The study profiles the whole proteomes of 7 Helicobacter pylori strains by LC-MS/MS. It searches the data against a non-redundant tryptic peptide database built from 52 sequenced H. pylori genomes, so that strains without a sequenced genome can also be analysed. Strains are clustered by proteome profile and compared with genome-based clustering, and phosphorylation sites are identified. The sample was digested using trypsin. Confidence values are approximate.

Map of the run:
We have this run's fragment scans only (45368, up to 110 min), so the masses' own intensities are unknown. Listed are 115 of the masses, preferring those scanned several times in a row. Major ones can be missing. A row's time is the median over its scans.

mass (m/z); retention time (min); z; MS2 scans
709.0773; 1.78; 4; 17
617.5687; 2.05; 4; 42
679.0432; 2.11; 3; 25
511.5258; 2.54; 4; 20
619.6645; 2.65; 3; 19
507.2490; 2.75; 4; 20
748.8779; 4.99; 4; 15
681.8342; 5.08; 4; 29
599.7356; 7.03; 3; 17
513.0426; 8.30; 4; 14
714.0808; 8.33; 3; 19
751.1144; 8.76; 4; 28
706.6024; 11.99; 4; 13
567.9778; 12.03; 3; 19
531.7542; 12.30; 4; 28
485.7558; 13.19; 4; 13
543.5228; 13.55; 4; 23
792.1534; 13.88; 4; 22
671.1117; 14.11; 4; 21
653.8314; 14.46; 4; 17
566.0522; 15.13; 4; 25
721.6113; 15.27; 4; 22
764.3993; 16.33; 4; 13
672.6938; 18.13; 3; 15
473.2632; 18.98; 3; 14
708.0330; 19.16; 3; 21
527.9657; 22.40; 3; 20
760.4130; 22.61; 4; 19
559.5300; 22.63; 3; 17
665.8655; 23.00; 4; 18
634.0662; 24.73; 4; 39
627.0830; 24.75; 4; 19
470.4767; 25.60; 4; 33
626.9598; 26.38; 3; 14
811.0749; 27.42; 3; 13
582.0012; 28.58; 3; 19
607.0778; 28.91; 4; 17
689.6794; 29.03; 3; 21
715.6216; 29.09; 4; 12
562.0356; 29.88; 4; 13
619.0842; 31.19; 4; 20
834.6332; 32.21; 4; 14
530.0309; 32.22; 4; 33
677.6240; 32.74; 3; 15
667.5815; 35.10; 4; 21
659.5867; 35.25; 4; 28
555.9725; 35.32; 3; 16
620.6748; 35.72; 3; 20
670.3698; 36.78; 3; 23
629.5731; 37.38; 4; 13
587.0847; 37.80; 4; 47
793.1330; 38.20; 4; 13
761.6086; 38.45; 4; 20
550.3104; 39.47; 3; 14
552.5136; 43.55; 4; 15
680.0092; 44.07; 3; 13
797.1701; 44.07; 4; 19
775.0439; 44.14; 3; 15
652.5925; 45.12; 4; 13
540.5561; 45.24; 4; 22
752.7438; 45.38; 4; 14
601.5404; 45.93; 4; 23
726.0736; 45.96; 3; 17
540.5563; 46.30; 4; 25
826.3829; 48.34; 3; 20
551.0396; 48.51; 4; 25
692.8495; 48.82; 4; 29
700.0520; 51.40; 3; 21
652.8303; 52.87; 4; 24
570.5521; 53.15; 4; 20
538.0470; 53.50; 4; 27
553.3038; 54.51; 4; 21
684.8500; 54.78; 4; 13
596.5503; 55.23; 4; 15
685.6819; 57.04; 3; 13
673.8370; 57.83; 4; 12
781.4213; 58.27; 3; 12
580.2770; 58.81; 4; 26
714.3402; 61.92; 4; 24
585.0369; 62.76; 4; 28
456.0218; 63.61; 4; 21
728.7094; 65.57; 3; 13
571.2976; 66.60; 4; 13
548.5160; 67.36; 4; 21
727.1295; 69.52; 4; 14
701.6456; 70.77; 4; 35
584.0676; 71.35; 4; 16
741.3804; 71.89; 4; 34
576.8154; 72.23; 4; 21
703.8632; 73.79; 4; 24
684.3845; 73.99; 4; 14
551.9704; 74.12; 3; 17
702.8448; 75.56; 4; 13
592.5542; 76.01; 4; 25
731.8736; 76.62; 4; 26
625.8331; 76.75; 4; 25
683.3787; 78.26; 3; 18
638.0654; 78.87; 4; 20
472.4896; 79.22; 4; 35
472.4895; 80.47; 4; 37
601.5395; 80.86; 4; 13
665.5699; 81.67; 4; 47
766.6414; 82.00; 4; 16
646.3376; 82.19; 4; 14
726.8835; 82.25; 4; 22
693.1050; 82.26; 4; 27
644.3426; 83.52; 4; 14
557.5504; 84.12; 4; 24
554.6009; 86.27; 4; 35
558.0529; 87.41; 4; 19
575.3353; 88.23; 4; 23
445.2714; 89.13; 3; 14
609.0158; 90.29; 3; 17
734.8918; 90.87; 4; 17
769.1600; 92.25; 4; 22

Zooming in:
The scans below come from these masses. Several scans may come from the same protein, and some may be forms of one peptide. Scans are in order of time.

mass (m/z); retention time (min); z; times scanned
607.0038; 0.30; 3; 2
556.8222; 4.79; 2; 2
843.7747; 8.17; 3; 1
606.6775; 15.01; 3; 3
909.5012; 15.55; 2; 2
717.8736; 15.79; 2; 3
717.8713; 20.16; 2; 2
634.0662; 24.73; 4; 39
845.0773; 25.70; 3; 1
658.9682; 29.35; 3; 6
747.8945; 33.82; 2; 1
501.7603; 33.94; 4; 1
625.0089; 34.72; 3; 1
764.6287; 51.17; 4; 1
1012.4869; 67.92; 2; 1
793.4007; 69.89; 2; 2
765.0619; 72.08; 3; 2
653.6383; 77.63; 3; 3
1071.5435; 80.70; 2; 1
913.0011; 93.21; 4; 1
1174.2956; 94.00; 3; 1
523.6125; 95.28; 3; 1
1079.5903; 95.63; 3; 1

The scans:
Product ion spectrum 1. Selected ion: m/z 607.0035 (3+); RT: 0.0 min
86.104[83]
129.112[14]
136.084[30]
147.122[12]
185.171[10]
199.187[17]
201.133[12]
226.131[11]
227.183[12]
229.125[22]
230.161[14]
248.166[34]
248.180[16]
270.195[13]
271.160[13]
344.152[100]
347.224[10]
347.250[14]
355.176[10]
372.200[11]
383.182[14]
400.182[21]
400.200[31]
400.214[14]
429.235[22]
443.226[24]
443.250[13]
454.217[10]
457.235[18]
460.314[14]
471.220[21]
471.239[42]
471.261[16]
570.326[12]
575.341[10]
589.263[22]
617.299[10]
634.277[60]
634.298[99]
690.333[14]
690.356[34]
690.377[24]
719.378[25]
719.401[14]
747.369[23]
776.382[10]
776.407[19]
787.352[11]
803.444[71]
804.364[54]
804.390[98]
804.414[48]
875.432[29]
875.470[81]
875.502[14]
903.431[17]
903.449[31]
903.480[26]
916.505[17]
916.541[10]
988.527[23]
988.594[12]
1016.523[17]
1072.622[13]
What it could be:
#1 RNEAYIGVLIDDLVTK, 99%
Assignments: 248.17 y2 +TK | 347.22 y3 +V | 460.31 y4 +L | 575.34 y5 +D | 690.36 y6 +D | 803.44 y7 +I | 916.54 y8 +L | 1072.62 y10 +GV | 271.16 b2 +RN | 136.08 b2++ | 400.20 b3 +E | 471.24 b4 +A | 634.30 b5 +Y | 747.37 b6 +I | 804.39 b7 +G | 903.48 b8 +V | 1016.52 b9 +L | 383.18 b3-NH3 | 454.22 b4-NH3 | 787.35 b7-NH3 | 443.23 b8-H2O++ | 129.11 a1 | 372.20 a3 | 719.38 a6 | 776.41 a7 | 875.47 a8 | 344.15 internal-IDD | 429.24 internal-DLVT | 457.24 internal-LIDD

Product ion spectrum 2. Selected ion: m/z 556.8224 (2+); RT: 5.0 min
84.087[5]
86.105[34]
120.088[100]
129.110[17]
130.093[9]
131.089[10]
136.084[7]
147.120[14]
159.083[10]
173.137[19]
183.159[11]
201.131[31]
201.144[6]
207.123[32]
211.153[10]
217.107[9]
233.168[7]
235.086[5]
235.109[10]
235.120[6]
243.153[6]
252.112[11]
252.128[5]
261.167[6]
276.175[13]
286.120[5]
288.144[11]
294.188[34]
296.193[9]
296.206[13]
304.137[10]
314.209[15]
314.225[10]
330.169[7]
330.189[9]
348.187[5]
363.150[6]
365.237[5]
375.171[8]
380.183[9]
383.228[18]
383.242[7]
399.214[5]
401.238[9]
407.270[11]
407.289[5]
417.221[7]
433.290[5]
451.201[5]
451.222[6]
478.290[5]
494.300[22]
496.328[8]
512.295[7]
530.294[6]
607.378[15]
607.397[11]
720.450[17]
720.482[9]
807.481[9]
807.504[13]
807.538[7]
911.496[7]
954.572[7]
What it could be:
#1 ASFSILSIFK, 99%
Assignments: 294.19 y2 +FK | 407.27 y3 +I | 494.30 y4 +S | 607.38 y5 +L | 720.45 y6 +I | 807.50 y7 +S | 954.57 y8 +F | 159.08 b2 +AS | 276.18 y2-H2O | 512.30 y9-H2O++ | 288.14 b3-H2O | 375.17 b4-H2O

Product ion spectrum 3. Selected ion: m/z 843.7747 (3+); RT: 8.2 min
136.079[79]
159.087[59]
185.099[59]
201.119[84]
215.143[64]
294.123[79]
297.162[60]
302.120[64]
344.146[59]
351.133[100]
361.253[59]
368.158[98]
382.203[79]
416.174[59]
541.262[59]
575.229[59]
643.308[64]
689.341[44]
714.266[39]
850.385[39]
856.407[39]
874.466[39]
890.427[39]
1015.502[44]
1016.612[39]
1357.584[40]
What it could be: unknown

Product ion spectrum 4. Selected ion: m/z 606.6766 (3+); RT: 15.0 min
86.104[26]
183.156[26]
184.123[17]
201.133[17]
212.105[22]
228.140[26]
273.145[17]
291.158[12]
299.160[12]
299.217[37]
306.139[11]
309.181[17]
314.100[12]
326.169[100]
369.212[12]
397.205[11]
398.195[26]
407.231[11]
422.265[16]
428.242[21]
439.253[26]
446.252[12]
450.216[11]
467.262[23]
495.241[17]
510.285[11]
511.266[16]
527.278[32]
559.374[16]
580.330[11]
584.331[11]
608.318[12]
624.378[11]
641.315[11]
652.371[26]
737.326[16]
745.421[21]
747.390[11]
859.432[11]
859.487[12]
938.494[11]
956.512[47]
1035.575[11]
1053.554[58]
What it could be:
#1 IGGVPLDLPPNWLEGLK, 90%
Assignments: 446.25 y4 | 745.42 y6 +WL | 859.49 y7 +N | 956.51 y8 +P | 1053.55 y9 +P | 527.28 y9++ | 228.14 b3 +IGG | 652.37 b7 | 428.24 y4-H2O | 938.49 y8-H2O | 1035.58 y9-H2O | 309.18 b4-H2O | 326.17 internal-PLD | 439.25 internal-PLDL | 511.27 internal-PNWL | 608.32 internal-PPNWL

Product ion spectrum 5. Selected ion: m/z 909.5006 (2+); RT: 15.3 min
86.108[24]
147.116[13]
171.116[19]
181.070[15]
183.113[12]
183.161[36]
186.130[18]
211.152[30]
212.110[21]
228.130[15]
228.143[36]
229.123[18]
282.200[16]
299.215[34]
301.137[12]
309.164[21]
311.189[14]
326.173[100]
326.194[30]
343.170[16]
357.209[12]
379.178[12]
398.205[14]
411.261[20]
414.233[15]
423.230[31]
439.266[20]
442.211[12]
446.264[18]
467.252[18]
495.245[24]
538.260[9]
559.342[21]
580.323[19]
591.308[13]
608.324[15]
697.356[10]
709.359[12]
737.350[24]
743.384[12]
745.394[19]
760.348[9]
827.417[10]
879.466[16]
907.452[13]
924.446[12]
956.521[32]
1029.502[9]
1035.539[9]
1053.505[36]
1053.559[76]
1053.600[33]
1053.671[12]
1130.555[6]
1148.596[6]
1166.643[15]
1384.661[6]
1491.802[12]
What it could be:
#1 IGGVPLDLPPNWLEGLK, 99%
Assignments: 147.12 y1 +K | 446.26 y4 +EGL | 559.34 y5 +L | 745.39 y6 +W | 956.52 y8 +PN | 1053.56 y9 +P | 1166.64 y10 +L | 1491.80 y13 +PLD | 171.12 b2 +IG | 228.13 b3 +G | 1035.54 y9-H2O | 1148.60 y10-H2O

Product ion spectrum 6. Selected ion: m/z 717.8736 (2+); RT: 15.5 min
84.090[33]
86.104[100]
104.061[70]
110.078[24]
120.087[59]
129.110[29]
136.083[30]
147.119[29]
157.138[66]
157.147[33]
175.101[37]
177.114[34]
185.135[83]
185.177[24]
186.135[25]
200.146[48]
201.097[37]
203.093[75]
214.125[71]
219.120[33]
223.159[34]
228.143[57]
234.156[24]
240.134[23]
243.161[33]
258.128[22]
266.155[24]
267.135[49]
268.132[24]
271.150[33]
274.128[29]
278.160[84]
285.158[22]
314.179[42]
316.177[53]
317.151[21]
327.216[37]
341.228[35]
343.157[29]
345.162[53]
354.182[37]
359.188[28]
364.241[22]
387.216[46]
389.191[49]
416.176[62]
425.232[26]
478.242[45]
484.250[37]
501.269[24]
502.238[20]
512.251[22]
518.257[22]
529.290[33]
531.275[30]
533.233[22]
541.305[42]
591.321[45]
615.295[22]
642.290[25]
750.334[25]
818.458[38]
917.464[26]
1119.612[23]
What it could be:
#1 ALMAMVNILAEMK, 99%
Assignments: 147.12 y1 +K | 278.16 y2 +M | 478.24 y4 +AE | 591.32 y5 +L | 818.46 y7 +NI | 1119.61 y10 +AMV | 185.14 b2 +AL | 316.18 b3 +M | 387.22 b4 +A | 518.26 b5 +M | 389.19 y3-H2O | 157.14 a2 | 314.18 internal-LAE | 341.23 internal-NIL | 345.16 internal-MVN | 186.14 b2 isotope

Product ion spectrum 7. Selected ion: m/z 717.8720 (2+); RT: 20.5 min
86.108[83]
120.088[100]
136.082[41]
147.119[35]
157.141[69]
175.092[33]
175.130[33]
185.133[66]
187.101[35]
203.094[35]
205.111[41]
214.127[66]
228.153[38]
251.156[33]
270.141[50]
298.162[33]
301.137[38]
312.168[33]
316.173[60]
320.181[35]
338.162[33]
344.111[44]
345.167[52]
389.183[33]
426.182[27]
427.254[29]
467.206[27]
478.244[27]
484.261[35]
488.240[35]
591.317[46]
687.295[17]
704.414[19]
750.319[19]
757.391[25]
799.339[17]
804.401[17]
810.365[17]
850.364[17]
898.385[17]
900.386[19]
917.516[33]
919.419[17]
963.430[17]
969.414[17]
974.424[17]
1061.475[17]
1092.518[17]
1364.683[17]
Same precursor as scan 6, but 5 min later. Shared peaks include scan 6's b2, b3, y1, y4 and y5.
What it could be:
#1 ALMAMVNILAEMK, 99%
Assignments: 147.12 y1 +K | 478.24 y4 +AEM | 591.32 y5 +L | 704.41 y6 +I | 917.52 y8 +VN | 185.13 b2 +AL | 316.17 b3 +M | 389.18 y3-H2O | 298.16 b3-H2O | 157.14 a2

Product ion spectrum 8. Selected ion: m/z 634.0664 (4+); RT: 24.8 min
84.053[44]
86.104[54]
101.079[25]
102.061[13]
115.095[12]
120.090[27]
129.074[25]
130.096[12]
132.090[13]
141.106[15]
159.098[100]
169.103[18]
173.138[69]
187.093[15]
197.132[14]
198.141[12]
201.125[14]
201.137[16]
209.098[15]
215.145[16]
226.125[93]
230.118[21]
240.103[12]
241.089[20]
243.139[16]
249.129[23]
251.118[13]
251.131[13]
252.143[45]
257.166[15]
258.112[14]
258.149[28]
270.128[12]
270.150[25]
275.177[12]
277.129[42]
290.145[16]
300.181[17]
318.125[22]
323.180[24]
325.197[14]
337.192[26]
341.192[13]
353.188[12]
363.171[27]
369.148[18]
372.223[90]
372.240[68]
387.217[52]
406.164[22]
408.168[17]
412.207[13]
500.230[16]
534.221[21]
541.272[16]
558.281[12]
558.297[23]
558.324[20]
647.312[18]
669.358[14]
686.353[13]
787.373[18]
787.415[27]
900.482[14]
What it could be:
#1 SLWMFEEQIEPATALTQWPQK, 90%
Assignments: 275.18 y2 +QK | 372.22 y3 +P | 558.30 y4 +W | 686.35 y5 +Q | 787.42 y6 +T | 900.48 y7 +L | 201.13 b2 +SL | 387.22 b3 +W | 257.17 y2-H2O | 258.15 y2-NH3 | 541.27 y4-NH3 | 669.36 y5-NH3 | 500.23 b4-H2O | 647.31 b5-H2O | 270.15 internal-PAT | 406.16 internal-FEE | 534.22 internal-FEEQ

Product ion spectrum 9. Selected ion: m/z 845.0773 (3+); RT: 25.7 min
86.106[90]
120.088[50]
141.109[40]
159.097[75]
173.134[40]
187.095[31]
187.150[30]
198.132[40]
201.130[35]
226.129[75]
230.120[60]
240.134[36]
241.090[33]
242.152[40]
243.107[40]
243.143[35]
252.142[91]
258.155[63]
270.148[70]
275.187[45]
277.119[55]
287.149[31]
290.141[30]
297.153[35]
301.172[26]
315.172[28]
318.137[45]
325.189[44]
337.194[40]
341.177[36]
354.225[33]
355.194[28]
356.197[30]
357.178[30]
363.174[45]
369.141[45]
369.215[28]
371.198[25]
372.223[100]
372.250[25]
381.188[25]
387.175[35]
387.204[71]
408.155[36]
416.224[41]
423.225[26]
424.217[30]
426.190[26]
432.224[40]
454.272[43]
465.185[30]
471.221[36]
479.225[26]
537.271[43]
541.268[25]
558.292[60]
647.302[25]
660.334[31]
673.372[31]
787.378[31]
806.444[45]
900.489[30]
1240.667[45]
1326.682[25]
Same neutral mass as scan 8, in a different charge state. Recurring here: scan 8's b2, y3, y4 and y7.
What it could be:
#1 SLWMFEEQIEPATALTQWPQK, 90%
Assignments: 372.22 y3 +PQK | 558.29 y4 +W | 900.49 y7 +LTQ | 1240.67 y11 | 201.13 b2 +SL | 387.20 b3 +W | 355.19 y3-NH3 | 541.27 y4-NH3 | 647.30 b5-H2O | 173.13 a2

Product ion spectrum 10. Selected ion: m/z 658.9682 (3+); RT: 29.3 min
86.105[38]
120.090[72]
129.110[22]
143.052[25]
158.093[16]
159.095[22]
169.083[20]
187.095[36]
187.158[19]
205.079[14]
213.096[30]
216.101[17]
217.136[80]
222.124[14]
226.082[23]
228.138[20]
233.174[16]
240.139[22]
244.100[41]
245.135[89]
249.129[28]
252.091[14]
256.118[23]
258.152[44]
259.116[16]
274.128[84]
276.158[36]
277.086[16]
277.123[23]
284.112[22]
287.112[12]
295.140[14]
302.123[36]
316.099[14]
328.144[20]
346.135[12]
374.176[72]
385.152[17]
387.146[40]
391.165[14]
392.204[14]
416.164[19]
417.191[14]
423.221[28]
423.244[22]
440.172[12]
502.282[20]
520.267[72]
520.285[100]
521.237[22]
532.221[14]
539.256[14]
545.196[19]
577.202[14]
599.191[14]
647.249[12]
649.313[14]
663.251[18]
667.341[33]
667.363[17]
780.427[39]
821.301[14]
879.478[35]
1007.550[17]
What it could be:
#1 DWNEFEM[Oxidation]GAVLFPFEK, 99%
Assignments: 276.16 y2 +EK | 423.22 y3 +F | 520.29 y4 +P | 667.34 y5 +F | 780.43 y6 +L | 879.48 y7 +V | 1007.55 y9 +GA | 302.12 b2 +DW | 416.16 b3 +N | 545.20 b4 +E | 821.30 b6 +FE | 258.15 y2-H2O | 502.28 y4-H2O | 649.31 y5-H2O | 284.11 b2-H2O | 274.13 a2 | 228.14 internal-GAV | 391.17 internal-NEF | 521.24 internal-FPFE

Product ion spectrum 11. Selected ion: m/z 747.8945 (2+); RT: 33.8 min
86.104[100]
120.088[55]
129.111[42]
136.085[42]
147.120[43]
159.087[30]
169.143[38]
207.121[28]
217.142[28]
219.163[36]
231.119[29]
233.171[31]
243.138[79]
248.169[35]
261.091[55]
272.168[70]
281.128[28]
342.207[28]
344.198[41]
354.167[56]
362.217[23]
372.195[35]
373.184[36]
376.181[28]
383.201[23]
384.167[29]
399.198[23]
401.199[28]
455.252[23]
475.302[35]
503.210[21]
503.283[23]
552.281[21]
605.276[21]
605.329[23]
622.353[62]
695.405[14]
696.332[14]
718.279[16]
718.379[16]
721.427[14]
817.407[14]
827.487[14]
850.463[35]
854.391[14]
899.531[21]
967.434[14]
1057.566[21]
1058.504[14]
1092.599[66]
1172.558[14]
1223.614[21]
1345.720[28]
What it could be:
#1 SALMELEVFLNTK, 99%
Assignments: 248.17 y2 +TK | 362.22 y3 +N | 475.30 y4 +L | 622.35 y5 +F | 721.43 y6 +V | 850.46 y7 +E | 1092.60 y9 +EL | 1223.61 y10 +M | 272.17 b3 +SAL | 344.20 y3-H2O | 605.33 y5-NH3 | 342.21 internal-LEV

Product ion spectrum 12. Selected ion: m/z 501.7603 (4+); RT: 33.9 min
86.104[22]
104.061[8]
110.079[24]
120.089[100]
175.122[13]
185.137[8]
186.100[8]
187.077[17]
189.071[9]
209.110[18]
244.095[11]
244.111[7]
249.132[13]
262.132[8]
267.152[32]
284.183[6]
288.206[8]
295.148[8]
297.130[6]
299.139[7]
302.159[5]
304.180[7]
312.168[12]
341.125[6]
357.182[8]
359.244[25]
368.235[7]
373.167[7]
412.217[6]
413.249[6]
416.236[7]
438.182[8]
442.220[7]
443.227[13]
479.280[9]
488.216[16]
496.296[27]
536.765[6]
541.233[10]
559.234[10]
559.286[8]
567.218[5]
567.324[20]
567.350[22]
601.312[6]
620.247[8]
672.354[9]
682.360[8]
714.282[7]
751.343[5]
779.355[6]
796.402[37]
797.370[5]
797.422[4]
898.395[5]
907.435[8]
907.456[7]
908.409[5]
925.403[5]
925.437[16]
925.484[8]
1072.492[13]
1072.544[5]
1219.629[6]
What it could be:
#1 LDAGMLAIFFENDAHALR, 99%
Assignments: 175.12 y1 +R | 288.21 y2 +L | 359.24 y3 +A | 496.30 y4 +H | 567.32 y5 +A | 682.36 y6 +D | 796.40 y7 +N | 925.44 y8 +E | 1072.49 y9 +F | 536.77 y9++ | 1219.63 y10 +F | 357.18 b4 | 488.22 b5 +M | 601.31 b6 +L | 672.35 b7 +A | 479.28 y4-NH3 | 779.36 y7-NH3 | 907.44 y8-H2O | 908.41 y8-NH3 | 244.10 internal-DAG | 302.16 internal-GML

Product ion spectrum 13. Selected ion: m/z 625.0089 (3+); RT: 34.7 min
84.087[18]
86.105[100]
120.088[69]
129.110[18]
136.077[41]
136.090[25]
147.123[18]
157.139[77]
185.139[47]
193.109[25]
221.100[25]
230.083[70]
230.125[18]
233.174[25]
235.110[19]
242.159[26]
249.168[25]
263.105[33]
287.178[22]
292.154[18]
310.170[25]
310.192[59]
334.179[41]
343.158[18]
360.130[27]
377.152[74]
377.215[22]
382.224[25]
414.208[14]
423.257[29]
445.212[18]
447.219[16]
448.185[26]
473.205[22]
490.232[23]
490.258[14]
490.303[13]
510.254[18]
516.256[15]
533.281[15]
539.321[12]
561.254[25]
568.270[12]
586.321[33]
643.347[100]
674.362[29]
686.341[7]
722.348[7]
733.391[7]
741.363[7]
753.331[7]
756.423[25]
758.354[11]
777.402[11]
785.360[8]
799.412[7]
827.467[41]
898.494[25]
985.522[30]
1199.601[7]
What it could be:
#1 AINDFLLTSAAIGYLYK, 99%
Assignments: 310.17 y2 +YK | 423.26 y3 +L | 586.32 y4 +Y | 643.35 y5 +G | 756.42 y6 +I | 827.47 y7 +A | 898.49 y8 +A | 985.52 y9 +S | 414.21 b4 | 561.25 b5 +F | 674.36 b6 +L | 157.14 a2 | 334.18 internal-IGY | 343.16 internal-IND | 490.23 internal-INDF | 136.08 imm Y

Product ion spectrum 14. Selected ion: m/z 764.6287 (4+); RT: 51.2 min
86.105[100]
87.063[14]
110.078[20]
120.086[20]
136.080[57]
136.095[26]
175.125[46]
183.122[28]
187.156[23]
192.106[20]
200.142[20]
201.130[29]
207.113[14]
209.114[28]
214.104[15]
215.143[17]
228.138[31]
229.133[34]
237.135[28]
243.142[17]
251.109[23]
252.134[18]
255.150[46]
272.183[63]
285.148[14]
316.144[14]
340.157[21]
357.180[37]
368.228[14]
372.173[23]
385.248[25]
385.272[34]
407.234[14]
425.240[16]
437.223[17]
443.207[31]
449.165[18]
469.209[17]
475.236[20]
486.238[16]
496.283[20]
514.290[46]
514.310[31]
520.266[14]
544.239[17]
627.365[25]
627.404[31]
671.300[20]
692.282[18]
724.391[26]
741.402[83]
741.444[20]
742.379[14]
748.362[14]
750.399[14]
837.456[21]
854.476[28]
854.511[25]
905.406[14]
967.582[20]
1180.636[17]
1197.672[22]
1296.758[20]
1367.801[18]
What it could be:
#1 LDYTSSTSNNYAYAHAVETLLNLEIPR, 90%
Assignments: 175.13 y1 +R | 385.25 y3 +IP | 514.29 y4 +E | 627.37 y5 +L | 741.44 y6 +N | 854.51 y7 +L | 967.58 y8 +L | 1197.67 y10 +ET | 1296.76 y11 +V | 1367.80 y12 +A | 255.15 y2-NH3 | 368.23 y3-NH3 | 496.28 y4-H2O | 724.39 y6-NH3 | 837.46 y7-NH3 | 1180.64 y10-NH3 | 475.24 b4-H2O | 201.13 a2 | 357.18 internal-NLE | 443.21 internal-AYAH | 469.21 internal-YAYA

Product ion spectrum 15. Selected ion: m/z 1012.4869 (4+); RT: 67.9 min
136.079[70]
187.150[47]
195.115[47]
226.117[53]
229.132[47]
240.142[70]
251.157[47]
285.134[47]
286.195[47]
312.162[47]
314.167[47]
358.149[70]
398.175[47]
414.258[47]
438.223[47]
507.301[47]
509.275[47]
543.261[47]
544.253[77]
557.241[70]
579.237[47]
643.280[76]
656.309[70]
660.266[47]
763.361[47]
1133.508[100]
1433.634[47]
What it could be: not identified

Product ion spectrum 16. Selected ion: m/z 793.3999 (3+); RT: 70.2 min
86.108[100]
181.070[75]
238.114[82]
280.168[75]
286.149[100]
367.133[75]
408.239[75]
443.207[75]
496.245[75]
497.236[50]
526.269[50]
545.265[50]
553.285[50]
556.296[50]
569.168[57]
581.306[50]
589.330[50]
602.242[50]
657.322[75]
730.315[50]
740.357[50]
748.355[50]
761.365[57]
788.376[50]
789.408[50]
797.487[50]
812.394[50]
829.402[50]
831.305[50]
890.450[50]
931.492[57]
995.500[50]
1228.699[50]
What it could be: unassigned

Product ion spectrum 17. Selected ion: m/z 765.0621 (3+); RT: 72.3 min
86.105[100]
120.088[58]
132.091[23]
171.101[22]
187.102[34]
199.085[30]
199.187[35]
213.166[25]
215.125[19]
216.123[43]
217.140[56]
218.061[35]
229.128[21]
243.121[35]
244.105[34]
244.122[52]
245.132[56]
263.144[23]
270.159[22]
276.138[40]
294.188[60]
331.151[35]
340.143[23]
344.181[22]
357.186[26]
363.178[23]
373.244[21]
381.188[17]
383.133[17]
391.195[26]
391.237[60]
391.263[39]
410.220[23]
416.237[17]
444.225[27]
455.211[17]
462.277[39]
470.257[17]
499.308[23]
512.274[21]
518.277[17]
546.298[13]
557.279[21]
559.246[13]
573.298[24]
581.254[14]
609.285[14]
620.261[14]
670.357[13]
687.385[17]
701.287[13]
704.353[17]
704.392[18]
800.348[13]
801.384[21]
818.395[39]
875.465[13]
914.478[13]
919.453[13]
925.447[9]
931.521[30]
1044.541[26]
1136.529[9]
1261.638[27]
What it could be:
#1 GWFQSSLLIGC[Carbamidomethyl]ILNNQAPFK, 45%
#2 GWFQSSLLLGC[Carbamidomethyl]ILNNQAPFK, 45%
Assignments, assuming the first: 294.19 y2 +FK | 391.24 y3 +P | 462.28 y4 +A | 704.39 y6 +NQ | 818.40 y7 +N | 931.52 y8 +L | 1261.64 y11 +GC[Carbamidomethyl]I | 244.11 b2 +GW | 391.20 b3 +F | 919.45 b8 | 573.30 y5-NH3 | 344.18 y6-NH3++ | 801.38 y7-NH3 | 914.48 y8-NH3 | 216.12 a2 | 363.18 a3 | 331.15 internal-IGC[Carbamidomethyl] | 444.23 internal-LIGC[Carbamidomethyl]

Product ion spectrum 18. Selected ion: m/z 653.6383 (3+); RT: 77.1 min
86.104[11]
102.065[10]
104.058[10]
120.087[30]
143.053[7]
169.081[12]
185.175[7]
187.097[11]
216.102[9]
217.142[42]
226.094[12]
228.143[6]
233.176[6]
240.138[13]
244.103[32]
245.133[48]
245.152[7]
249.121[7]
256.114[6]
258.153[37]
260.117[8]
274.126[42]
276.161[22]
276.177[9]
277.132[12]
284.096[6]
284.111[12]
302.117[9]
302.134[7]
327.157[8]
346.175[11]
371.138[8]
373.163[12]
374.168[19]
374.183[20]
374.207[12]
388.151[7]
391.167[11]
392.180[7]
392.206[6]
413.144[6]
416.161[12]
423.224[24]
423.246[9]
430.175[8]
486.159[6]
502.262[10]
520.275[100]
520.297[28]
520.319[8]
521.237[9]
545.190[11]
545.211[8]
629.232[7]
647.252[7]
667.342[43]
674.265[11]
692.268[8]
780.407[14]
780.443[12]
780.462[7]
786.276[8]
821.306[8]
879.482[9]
Against scan 10, this peptide measures about 15.99 Da lighter. Shared peaks include scan 10's b4, b6, y2, y3, y4, y5, y6 and y7.
What it could be:
#1 DWNEFEMGAVLFPFEK, 99%
Assignments: 276.16 y2 +EK | 423.22 y3 +F | 520.28 y4 +P | 667.34 y5 +F | 780.44 y6 +L | 879.48 y7 +V | 302.12 b2 +DW | 416.16 b3 +N | 545.19 b4 +E | 692.27 b5 +F | 821.31 b6 +E | 258.15 y2-H2O | 502.26 y4-H2O | 284.10 b2-H2O | 674.27 b5-H2O | 274.13 a2 | 388.15 a3 | 374.17 internal-PFE | 391.17 internal-NEF | 430.18 internal-WNE | 521.24 internal-FPFE

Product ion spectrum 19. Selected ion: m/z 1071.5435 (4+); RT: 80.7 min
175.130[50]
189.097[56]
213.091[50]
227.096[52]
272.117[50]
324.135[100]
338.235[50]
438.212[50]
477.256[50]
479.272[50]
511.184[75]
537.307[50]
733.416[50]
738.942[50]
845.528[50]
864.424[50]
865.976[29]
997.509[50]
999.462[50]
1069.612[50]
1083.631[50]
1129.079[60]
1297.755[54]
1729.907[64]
What it could be: not identified

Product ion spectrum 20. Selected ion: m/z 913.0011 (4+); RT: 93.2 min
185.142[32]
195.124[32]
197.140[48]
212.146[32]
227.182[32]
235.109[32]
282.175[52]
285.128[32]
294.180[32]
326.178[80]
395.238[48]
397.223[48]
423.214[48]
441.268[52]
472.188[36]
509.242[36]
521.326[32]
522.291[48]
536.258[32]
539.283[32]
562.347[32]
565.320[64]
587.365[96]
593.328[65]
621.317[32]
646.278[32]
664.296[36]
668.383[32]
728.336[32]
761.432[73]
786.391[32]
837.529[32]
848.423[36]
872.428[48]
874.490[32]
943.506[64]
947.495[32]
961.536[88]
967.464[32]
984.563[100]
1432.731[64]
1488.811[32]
What it could be:
#1 LLTYNGDLALVGLPPVEVAPALSVFDFIHLGNRK, 60%
Assignments: 587.37 y5 | 294.18 y5++ | 837.53 y7 +IH | 984.56 y8 +F | 1432.73 y12 | 227.18 b2 +LL | 961.54 b9 | 872.43 b8-H2O | 943.51 b9-H2O | 326.18 internal-PVE | 509.24 internal-VFDF | 522.29 internal-PPVEV | 593.33 internal-PPVEVA

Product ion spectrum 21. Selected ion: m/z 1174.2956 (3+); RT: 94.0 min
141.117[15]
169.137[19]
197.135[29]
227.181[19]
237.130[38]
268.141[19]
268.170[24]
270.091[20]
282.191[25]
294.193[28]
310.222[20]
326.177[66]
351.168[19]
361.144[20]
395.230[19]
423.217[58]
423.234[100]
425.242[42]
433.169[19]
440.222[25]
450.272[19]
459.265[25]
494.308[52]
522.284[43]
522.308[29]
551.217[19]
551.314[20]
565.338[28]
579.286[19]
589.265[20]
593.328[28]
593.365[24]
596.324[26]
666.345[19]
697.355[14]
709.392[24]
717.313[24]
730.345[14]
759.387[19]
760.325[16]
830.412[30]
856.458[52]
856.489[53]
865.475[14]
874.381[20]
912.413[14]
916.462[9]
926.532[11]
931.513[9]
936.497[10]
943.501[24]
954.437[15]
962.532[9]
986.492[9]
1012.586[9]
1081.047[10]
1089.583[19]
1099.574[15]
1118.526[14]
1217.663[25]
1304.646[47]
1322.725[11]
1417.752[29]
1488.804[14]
What it could be:
#1 LLTYNGDLALVGLPPVEVAPALSVFDFIHLGNR, 90%
Assignments: 459.27 y4 | 596.32 y5 +H | 709.39 y6 +I | 856.49 y7 +F | 1217.66 y10 +VFD | 1304.65 y11 +S | 1417.75 y12 +L | 1488.80 y13 +A | 1089.58 y20++ | 227.18 b2 +LL | 579.29 y5-NH3 | 1081.05 y20-NH3++ | 310.22 b3-H2O | 759.39 b7-H2O | 760.33 b7-NH3 | 943.50 b9-H2O | 268.17 internal-GLP | 423.22 internal-PPVE | 425.24 internal-PVEV | 522.28 internal-PPVEV | 593.33 internal-PPVEVA

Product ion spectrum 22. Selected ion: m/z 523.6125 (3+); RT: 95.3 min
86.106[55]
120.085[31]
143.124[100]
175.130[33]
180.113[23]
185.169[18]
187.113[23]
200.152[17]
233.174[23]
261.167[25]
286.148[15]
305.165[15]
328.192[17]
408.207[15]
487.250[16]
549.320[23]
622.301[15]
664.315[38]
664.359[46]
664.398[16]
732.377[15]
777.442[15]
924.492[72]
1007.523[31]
What it could be:
#1 GLDVLM[Oxidation]FIDNIFR, 90%
Assignments: 549.32 y4 | 664.36 y5 +D | 777.44 y6 +I | 924.49 y7 +F | 286.15 b3 +GLD | 305.17 y2-NH3 | 143.12 a2 | 328.19 internal-LDV | 408.21 internal-LM[Oxidation]F | 120.09 imm F

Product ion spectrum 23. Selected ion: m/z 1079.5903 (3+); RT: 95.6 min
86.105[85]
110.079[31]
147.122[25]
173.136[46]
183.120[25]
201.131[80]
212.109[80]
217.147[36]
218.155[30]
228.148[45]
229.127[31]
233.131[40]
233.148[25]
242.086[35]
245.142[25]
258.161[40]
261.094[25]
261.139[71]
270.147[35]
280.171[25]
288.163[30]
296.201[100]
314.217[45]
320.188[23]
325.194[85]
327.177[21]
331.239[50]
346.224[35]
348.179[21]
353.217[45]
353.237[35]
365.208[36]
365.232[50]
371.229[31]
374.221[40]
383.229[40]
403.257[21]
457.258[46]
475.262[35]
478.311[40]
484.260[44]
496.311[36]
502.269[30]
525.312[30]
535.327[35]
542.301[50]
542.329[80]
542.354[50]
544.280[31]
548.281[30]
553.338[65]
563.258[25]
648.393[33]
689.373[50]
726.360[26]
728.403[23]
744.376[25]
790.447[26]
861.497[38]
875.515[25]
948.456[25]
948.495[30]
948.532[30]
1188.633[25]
What it could be:
#1 LSIISLGIMPYITSSIIMELLSATFPNLAK, 90%
Assignments: 218.16 y2 +AK | 331.24 y3 +L | 542.33 y5 +PN | 689.37 y6 +F | 790.45 y7 +T | 861.50 y8 +A | 948.53 y9 +S | 201.13 b2 +LS | 314.22 b3 +I | 1188.63 b11 | 525.31 y5-NH3 | 183.12 b2-H2O | 296.20 b3-H2O | 496.31 b5-H2O | 173.14 a2 | 270.15 internal-SSI-H2O | 288.16 internal-SSI | 325.19 internal-PNL | 371.23 internal-ISLG | 475.26 internal-PYIT

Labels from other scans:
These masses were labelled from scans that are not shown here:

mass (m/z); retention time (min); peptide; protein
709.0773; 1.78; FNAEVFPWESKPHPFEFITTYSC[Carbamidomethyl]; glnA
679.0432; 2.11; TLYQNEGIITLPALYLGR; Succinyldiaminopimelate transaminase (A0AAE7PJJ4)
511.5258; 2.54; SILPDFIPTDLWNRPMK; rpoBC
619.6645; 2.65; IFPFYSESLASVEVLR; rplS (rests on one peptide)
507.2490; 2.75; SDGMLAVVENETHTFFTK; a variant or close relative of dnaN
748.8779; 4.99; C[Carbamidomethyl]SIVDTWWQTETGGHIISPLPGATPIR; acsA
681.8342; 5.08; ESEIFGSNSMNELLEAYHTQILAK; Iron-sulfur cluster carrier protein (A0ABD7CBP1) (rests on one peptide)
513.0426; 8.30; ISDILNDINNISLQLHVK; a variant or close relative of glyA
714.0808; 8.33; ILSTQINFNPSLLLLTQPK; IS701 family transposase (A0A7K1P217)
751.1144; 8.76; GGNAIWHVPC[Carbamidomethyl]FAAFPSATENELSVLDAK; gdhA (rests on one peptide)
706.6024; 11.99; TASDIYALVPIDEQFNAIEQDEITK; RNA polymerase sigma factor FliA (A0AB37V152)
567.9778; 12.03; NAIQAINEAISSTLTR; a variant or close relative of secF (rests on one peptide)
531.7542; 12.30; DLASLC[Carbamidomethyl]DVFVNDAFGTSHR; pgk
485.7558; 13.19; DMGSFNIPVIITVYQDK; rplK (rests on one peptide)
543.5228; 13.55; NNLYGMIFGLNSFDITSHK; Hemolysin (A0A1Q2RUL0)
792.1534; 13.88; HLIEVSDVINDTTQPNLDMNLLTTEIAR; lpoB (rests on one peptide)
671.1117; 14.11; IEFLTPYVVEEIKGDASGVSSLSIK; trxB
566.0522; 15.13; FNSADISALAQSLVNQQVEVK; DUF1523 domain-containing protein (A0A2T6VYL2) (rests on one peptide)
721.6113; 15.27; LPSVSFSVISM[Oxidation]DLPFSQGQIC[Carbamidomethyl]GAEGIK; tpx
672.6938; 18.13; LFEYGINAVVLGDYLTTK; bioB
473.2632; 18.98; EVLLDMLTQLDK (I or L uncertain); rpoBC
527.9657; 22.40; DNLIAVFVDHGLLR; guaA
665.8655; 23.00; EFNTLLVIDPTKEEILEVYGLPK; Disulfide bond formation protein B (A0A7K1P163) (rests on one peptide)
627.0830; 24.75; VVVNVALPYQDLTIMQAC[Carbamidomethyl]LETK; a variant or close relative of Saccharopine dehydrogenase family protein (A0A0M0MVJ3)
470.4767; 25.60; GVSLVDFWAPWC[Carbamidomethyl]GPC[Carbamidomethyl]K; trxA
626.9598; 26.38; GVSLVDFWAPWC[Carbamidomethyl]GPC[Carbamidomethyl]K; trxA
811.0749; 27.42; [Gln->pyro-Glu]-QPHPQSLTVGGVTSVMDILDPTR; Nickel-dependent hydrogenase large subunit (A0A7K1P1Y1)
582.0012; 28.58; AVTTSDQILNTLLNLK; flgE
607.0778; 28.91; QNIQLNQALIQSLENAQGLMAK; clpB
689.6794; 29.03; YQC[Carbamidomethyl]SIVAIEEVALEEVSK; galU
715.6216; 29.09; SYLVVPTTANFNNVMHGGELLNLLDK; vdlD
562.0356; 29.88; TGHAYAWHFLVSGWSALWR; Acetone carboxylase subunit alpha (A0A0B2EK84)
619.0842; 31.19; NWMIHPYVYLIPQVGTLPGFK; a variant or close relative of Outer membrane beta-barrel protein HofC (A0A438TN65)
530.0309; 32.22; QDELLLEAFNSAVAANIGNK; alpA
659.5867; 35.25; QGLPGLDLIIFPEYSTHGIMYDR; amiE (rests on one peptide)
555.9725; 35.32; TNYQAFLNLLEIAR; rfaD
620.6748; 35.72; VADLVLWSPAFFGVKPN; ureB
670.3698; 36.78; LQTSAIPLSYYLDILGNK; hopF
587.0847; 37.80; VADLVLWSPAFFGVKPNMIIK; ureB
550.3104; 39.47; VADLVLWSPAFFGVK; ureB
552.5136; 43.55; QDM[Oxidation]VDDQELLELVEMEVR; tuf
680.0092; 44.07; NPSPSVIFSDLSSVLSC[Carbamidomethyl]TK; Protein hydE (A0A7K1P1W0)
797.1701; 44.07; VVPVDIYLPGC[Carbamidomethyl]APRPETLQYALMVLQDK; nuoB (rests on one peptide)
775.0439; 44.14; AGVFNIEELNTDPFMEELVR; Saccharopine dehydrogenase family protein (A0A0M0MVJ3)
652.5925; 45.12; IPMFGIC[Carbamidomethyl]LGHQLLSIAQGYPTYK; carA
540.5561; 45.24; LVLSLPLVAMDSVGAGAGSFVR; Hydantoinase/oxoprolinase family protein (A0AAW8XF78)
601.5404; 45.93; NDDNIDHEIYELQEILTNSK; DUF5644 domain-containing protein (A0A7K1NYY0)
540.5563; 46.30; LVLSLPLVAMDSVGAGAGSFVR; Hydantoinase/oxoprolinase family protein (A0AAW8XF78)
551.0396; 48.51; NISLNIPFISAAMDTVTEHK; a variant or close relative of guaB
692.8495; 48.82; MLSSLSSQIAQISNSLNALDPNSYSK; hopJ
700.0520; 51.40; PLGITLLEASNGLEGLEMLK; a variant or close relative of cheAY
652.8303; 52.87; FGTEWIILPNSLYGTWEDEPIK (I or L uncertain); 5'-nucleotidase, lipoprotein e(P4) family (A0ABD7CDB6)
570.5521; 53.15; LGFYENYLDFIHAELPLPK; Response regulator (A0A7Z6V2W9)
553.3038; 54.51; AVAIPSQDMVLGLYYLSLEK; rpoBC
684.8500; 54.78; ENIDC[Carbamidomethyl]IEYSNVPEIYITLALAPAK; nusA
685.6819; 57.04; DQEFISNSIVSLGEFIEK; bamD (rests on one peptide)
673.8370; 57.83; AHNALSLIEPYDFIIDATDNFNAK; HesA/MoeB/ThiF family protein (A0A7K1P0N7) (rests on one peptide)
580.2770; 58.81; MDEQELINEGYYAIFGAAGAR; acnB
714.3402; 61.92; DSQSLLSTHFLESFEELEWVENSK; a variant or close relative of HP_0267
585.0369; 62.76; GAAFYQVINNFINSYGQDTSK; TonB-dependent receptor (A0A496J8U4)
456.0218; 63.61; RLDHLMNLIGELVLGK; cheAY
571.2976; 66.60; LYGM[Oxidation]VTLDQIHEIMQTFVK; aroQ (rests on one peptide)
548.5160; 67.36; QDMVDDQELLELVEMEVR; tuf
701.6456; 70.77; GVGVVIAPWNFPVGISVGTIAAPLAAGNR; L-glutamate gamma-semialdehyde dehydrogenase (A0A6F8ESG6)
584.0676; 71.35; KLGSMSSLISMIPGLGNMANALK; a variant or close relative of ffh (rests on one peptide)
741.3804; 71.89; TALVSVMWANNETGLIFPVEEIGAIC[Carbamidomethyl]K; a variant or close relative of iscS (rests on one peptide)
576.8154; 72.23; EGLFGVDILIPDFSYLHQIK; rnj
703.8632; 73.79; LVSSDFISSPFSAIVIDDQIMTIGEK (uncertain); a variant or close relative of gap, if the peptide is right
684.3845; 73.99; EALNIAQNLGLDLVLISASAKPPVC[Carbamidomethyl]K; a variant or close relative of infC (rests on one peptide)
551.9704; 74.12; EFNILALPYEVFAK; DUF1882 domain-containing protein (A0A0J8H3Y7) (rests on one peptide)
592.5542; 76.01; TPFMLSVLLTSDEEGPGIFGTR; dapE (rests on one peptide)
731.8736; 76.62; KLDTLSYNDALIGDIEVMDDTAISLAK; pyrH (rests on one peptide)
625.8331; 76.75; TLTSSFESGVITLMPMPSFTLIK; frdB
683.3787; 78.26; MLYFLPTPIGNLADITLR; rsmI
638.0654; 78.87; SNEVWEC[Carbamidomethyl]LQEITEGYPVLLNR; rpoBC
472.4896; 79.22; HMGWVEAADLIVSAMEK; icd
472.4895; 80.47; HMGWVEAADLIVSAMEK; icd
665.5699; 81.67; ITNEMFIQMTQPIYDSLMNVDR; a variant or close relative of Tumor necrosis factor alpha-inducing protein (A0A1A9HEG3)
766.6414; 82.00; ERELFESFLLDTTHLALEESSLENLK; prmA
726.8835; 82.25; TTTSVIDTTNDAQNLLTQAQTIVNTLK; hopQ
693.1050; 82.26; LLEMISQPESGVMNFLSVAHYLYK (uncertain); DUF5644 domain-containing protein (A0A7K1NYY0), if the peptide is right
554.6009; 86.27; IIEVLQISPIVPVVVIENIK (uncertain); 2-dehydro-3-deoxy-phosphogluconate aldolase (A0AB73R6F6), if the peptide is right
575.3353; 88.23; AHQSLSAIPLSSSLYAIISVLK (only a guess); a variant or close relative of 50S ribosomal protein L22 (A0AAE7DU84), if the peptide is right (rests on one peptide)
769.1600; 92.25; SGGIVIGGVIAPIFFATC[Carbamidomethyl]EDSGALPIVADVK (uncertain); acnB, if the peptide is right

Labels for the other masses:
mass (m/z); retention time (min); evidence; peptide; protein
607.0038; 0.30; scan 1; RNEAYIGVLIDDLVTK; mnmG
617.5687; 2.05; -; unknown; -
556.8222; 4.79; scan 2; ASFSILSIFK; sdaA
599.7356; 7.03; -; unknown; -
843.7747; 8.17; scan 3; unknown; -
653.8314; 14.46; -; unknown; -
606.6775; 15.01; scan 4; IGGVPLDLPPNWLEGLK; nuoD
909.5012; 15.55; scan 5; IGGVPLDLPPNWLEGLK; nuoD
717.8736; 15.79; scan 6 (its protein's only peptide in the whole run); ALMAMVNILAEMK; X-Pro aminopeptidase (A0A2A6XI21) (rests on one peptide)
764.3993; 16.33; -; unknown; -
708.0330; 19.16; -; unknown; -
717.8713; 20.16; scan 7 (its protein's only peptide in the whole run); ALMAMVNILAEMK; X-Pro aminopeptidase (A0A2A6XI21) (rests on one peptide)
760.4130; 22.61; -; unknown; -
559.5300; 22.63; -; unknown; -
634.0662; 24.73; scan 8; SLWMFEEQIEPATALTQWPQK; porD
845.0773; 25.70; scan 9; SLWMFEEQIEPATALTQWPQK; porD
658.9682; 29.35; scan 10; DWNEFEM[Oxidation]GAVLFPFEK; porD
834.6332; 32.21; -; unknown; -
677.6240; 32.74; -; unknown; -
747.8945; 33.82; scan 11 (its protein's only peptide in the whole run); SALMELEVFLNTK; a variant or close relative of Ribosomal RNA small subunit methyltransferase E (A0A7K1P1K3) (rests on one peptide)
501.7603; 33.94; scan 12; LDAGMLAIFFENDAHALR; a variant or close relative of DUF386 family protein (A0ABD7CCD8)
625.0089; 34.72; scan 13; AINDFLLTSAAIGYLYK; sdaA
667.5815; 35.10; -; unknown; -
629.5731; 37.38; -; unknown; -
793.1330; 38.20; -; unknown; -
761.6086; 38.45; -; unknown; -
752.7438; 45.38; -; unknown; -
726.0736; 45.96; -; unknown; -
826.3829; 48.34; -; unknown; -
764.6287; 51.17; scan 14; LDYTSSTSNNYAYAHAVETLLNLEIPR; a variant or close relative of nuoD
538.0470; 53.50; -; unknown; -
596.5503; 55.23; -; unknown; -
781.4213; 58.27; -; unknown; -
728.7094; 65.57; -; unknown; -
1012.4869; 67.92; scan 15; unknown; -
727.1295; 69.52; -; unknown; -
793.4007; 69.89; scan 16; unknown; -
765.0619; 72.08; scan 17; GWFQSSLLIGC[Carbamidomethyl]ILNNQAPFK (I or L uncertain); a variant or close relative of ileS
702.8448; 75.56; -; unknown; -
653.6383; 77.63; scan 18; DWNEFEMGAVLFPFEK; porD
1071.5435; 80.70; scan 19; unknown; -
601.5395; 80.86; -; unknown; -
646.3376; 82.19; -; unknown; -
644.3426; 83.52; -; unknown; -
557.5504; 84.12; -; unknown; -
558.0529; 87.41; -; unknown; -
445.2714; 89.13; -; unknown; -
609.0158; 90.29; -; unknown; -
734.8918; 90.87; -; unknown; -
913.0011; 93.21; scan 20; LLTYNGDLALVGLPPVEVAPALSVFDFIHLGNRK (uncertain); Alcohol dehydrogenase (A0A1Q9J8M6), if the peptide is right
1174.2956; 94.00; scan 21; LLTYNGDLALVGLPPVEVAPALSVFDFIHLGNR; Alcohol dehydrogenase (A0A1Q9J8M6)
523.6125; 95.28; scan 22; GLDVLM[Oxidation]FIDNIFR; atpD
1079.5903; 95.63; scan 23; LSIISLGIMPYITSSIIMELLSATFPNLAK; secY

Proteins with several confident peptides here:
- Scans 2 and 13: 2 peptides of L-serine dehydratase (sdaA, P56072). These scans cover residues 2-11 and 313-329 of its 455 residues.
- Scans 4, 5 and 14: 2 peptides of NADH-quinone oxidoreductase subunit D (nuoD, Q9ZJW4) or of its close relatives.
- Scans 8, 9, 10 and 18: 2 peptides of 4Fe-4S binding protein (porD, G5EAS0). These scans cover residues 3-18 and 104-124 of its 130 residues.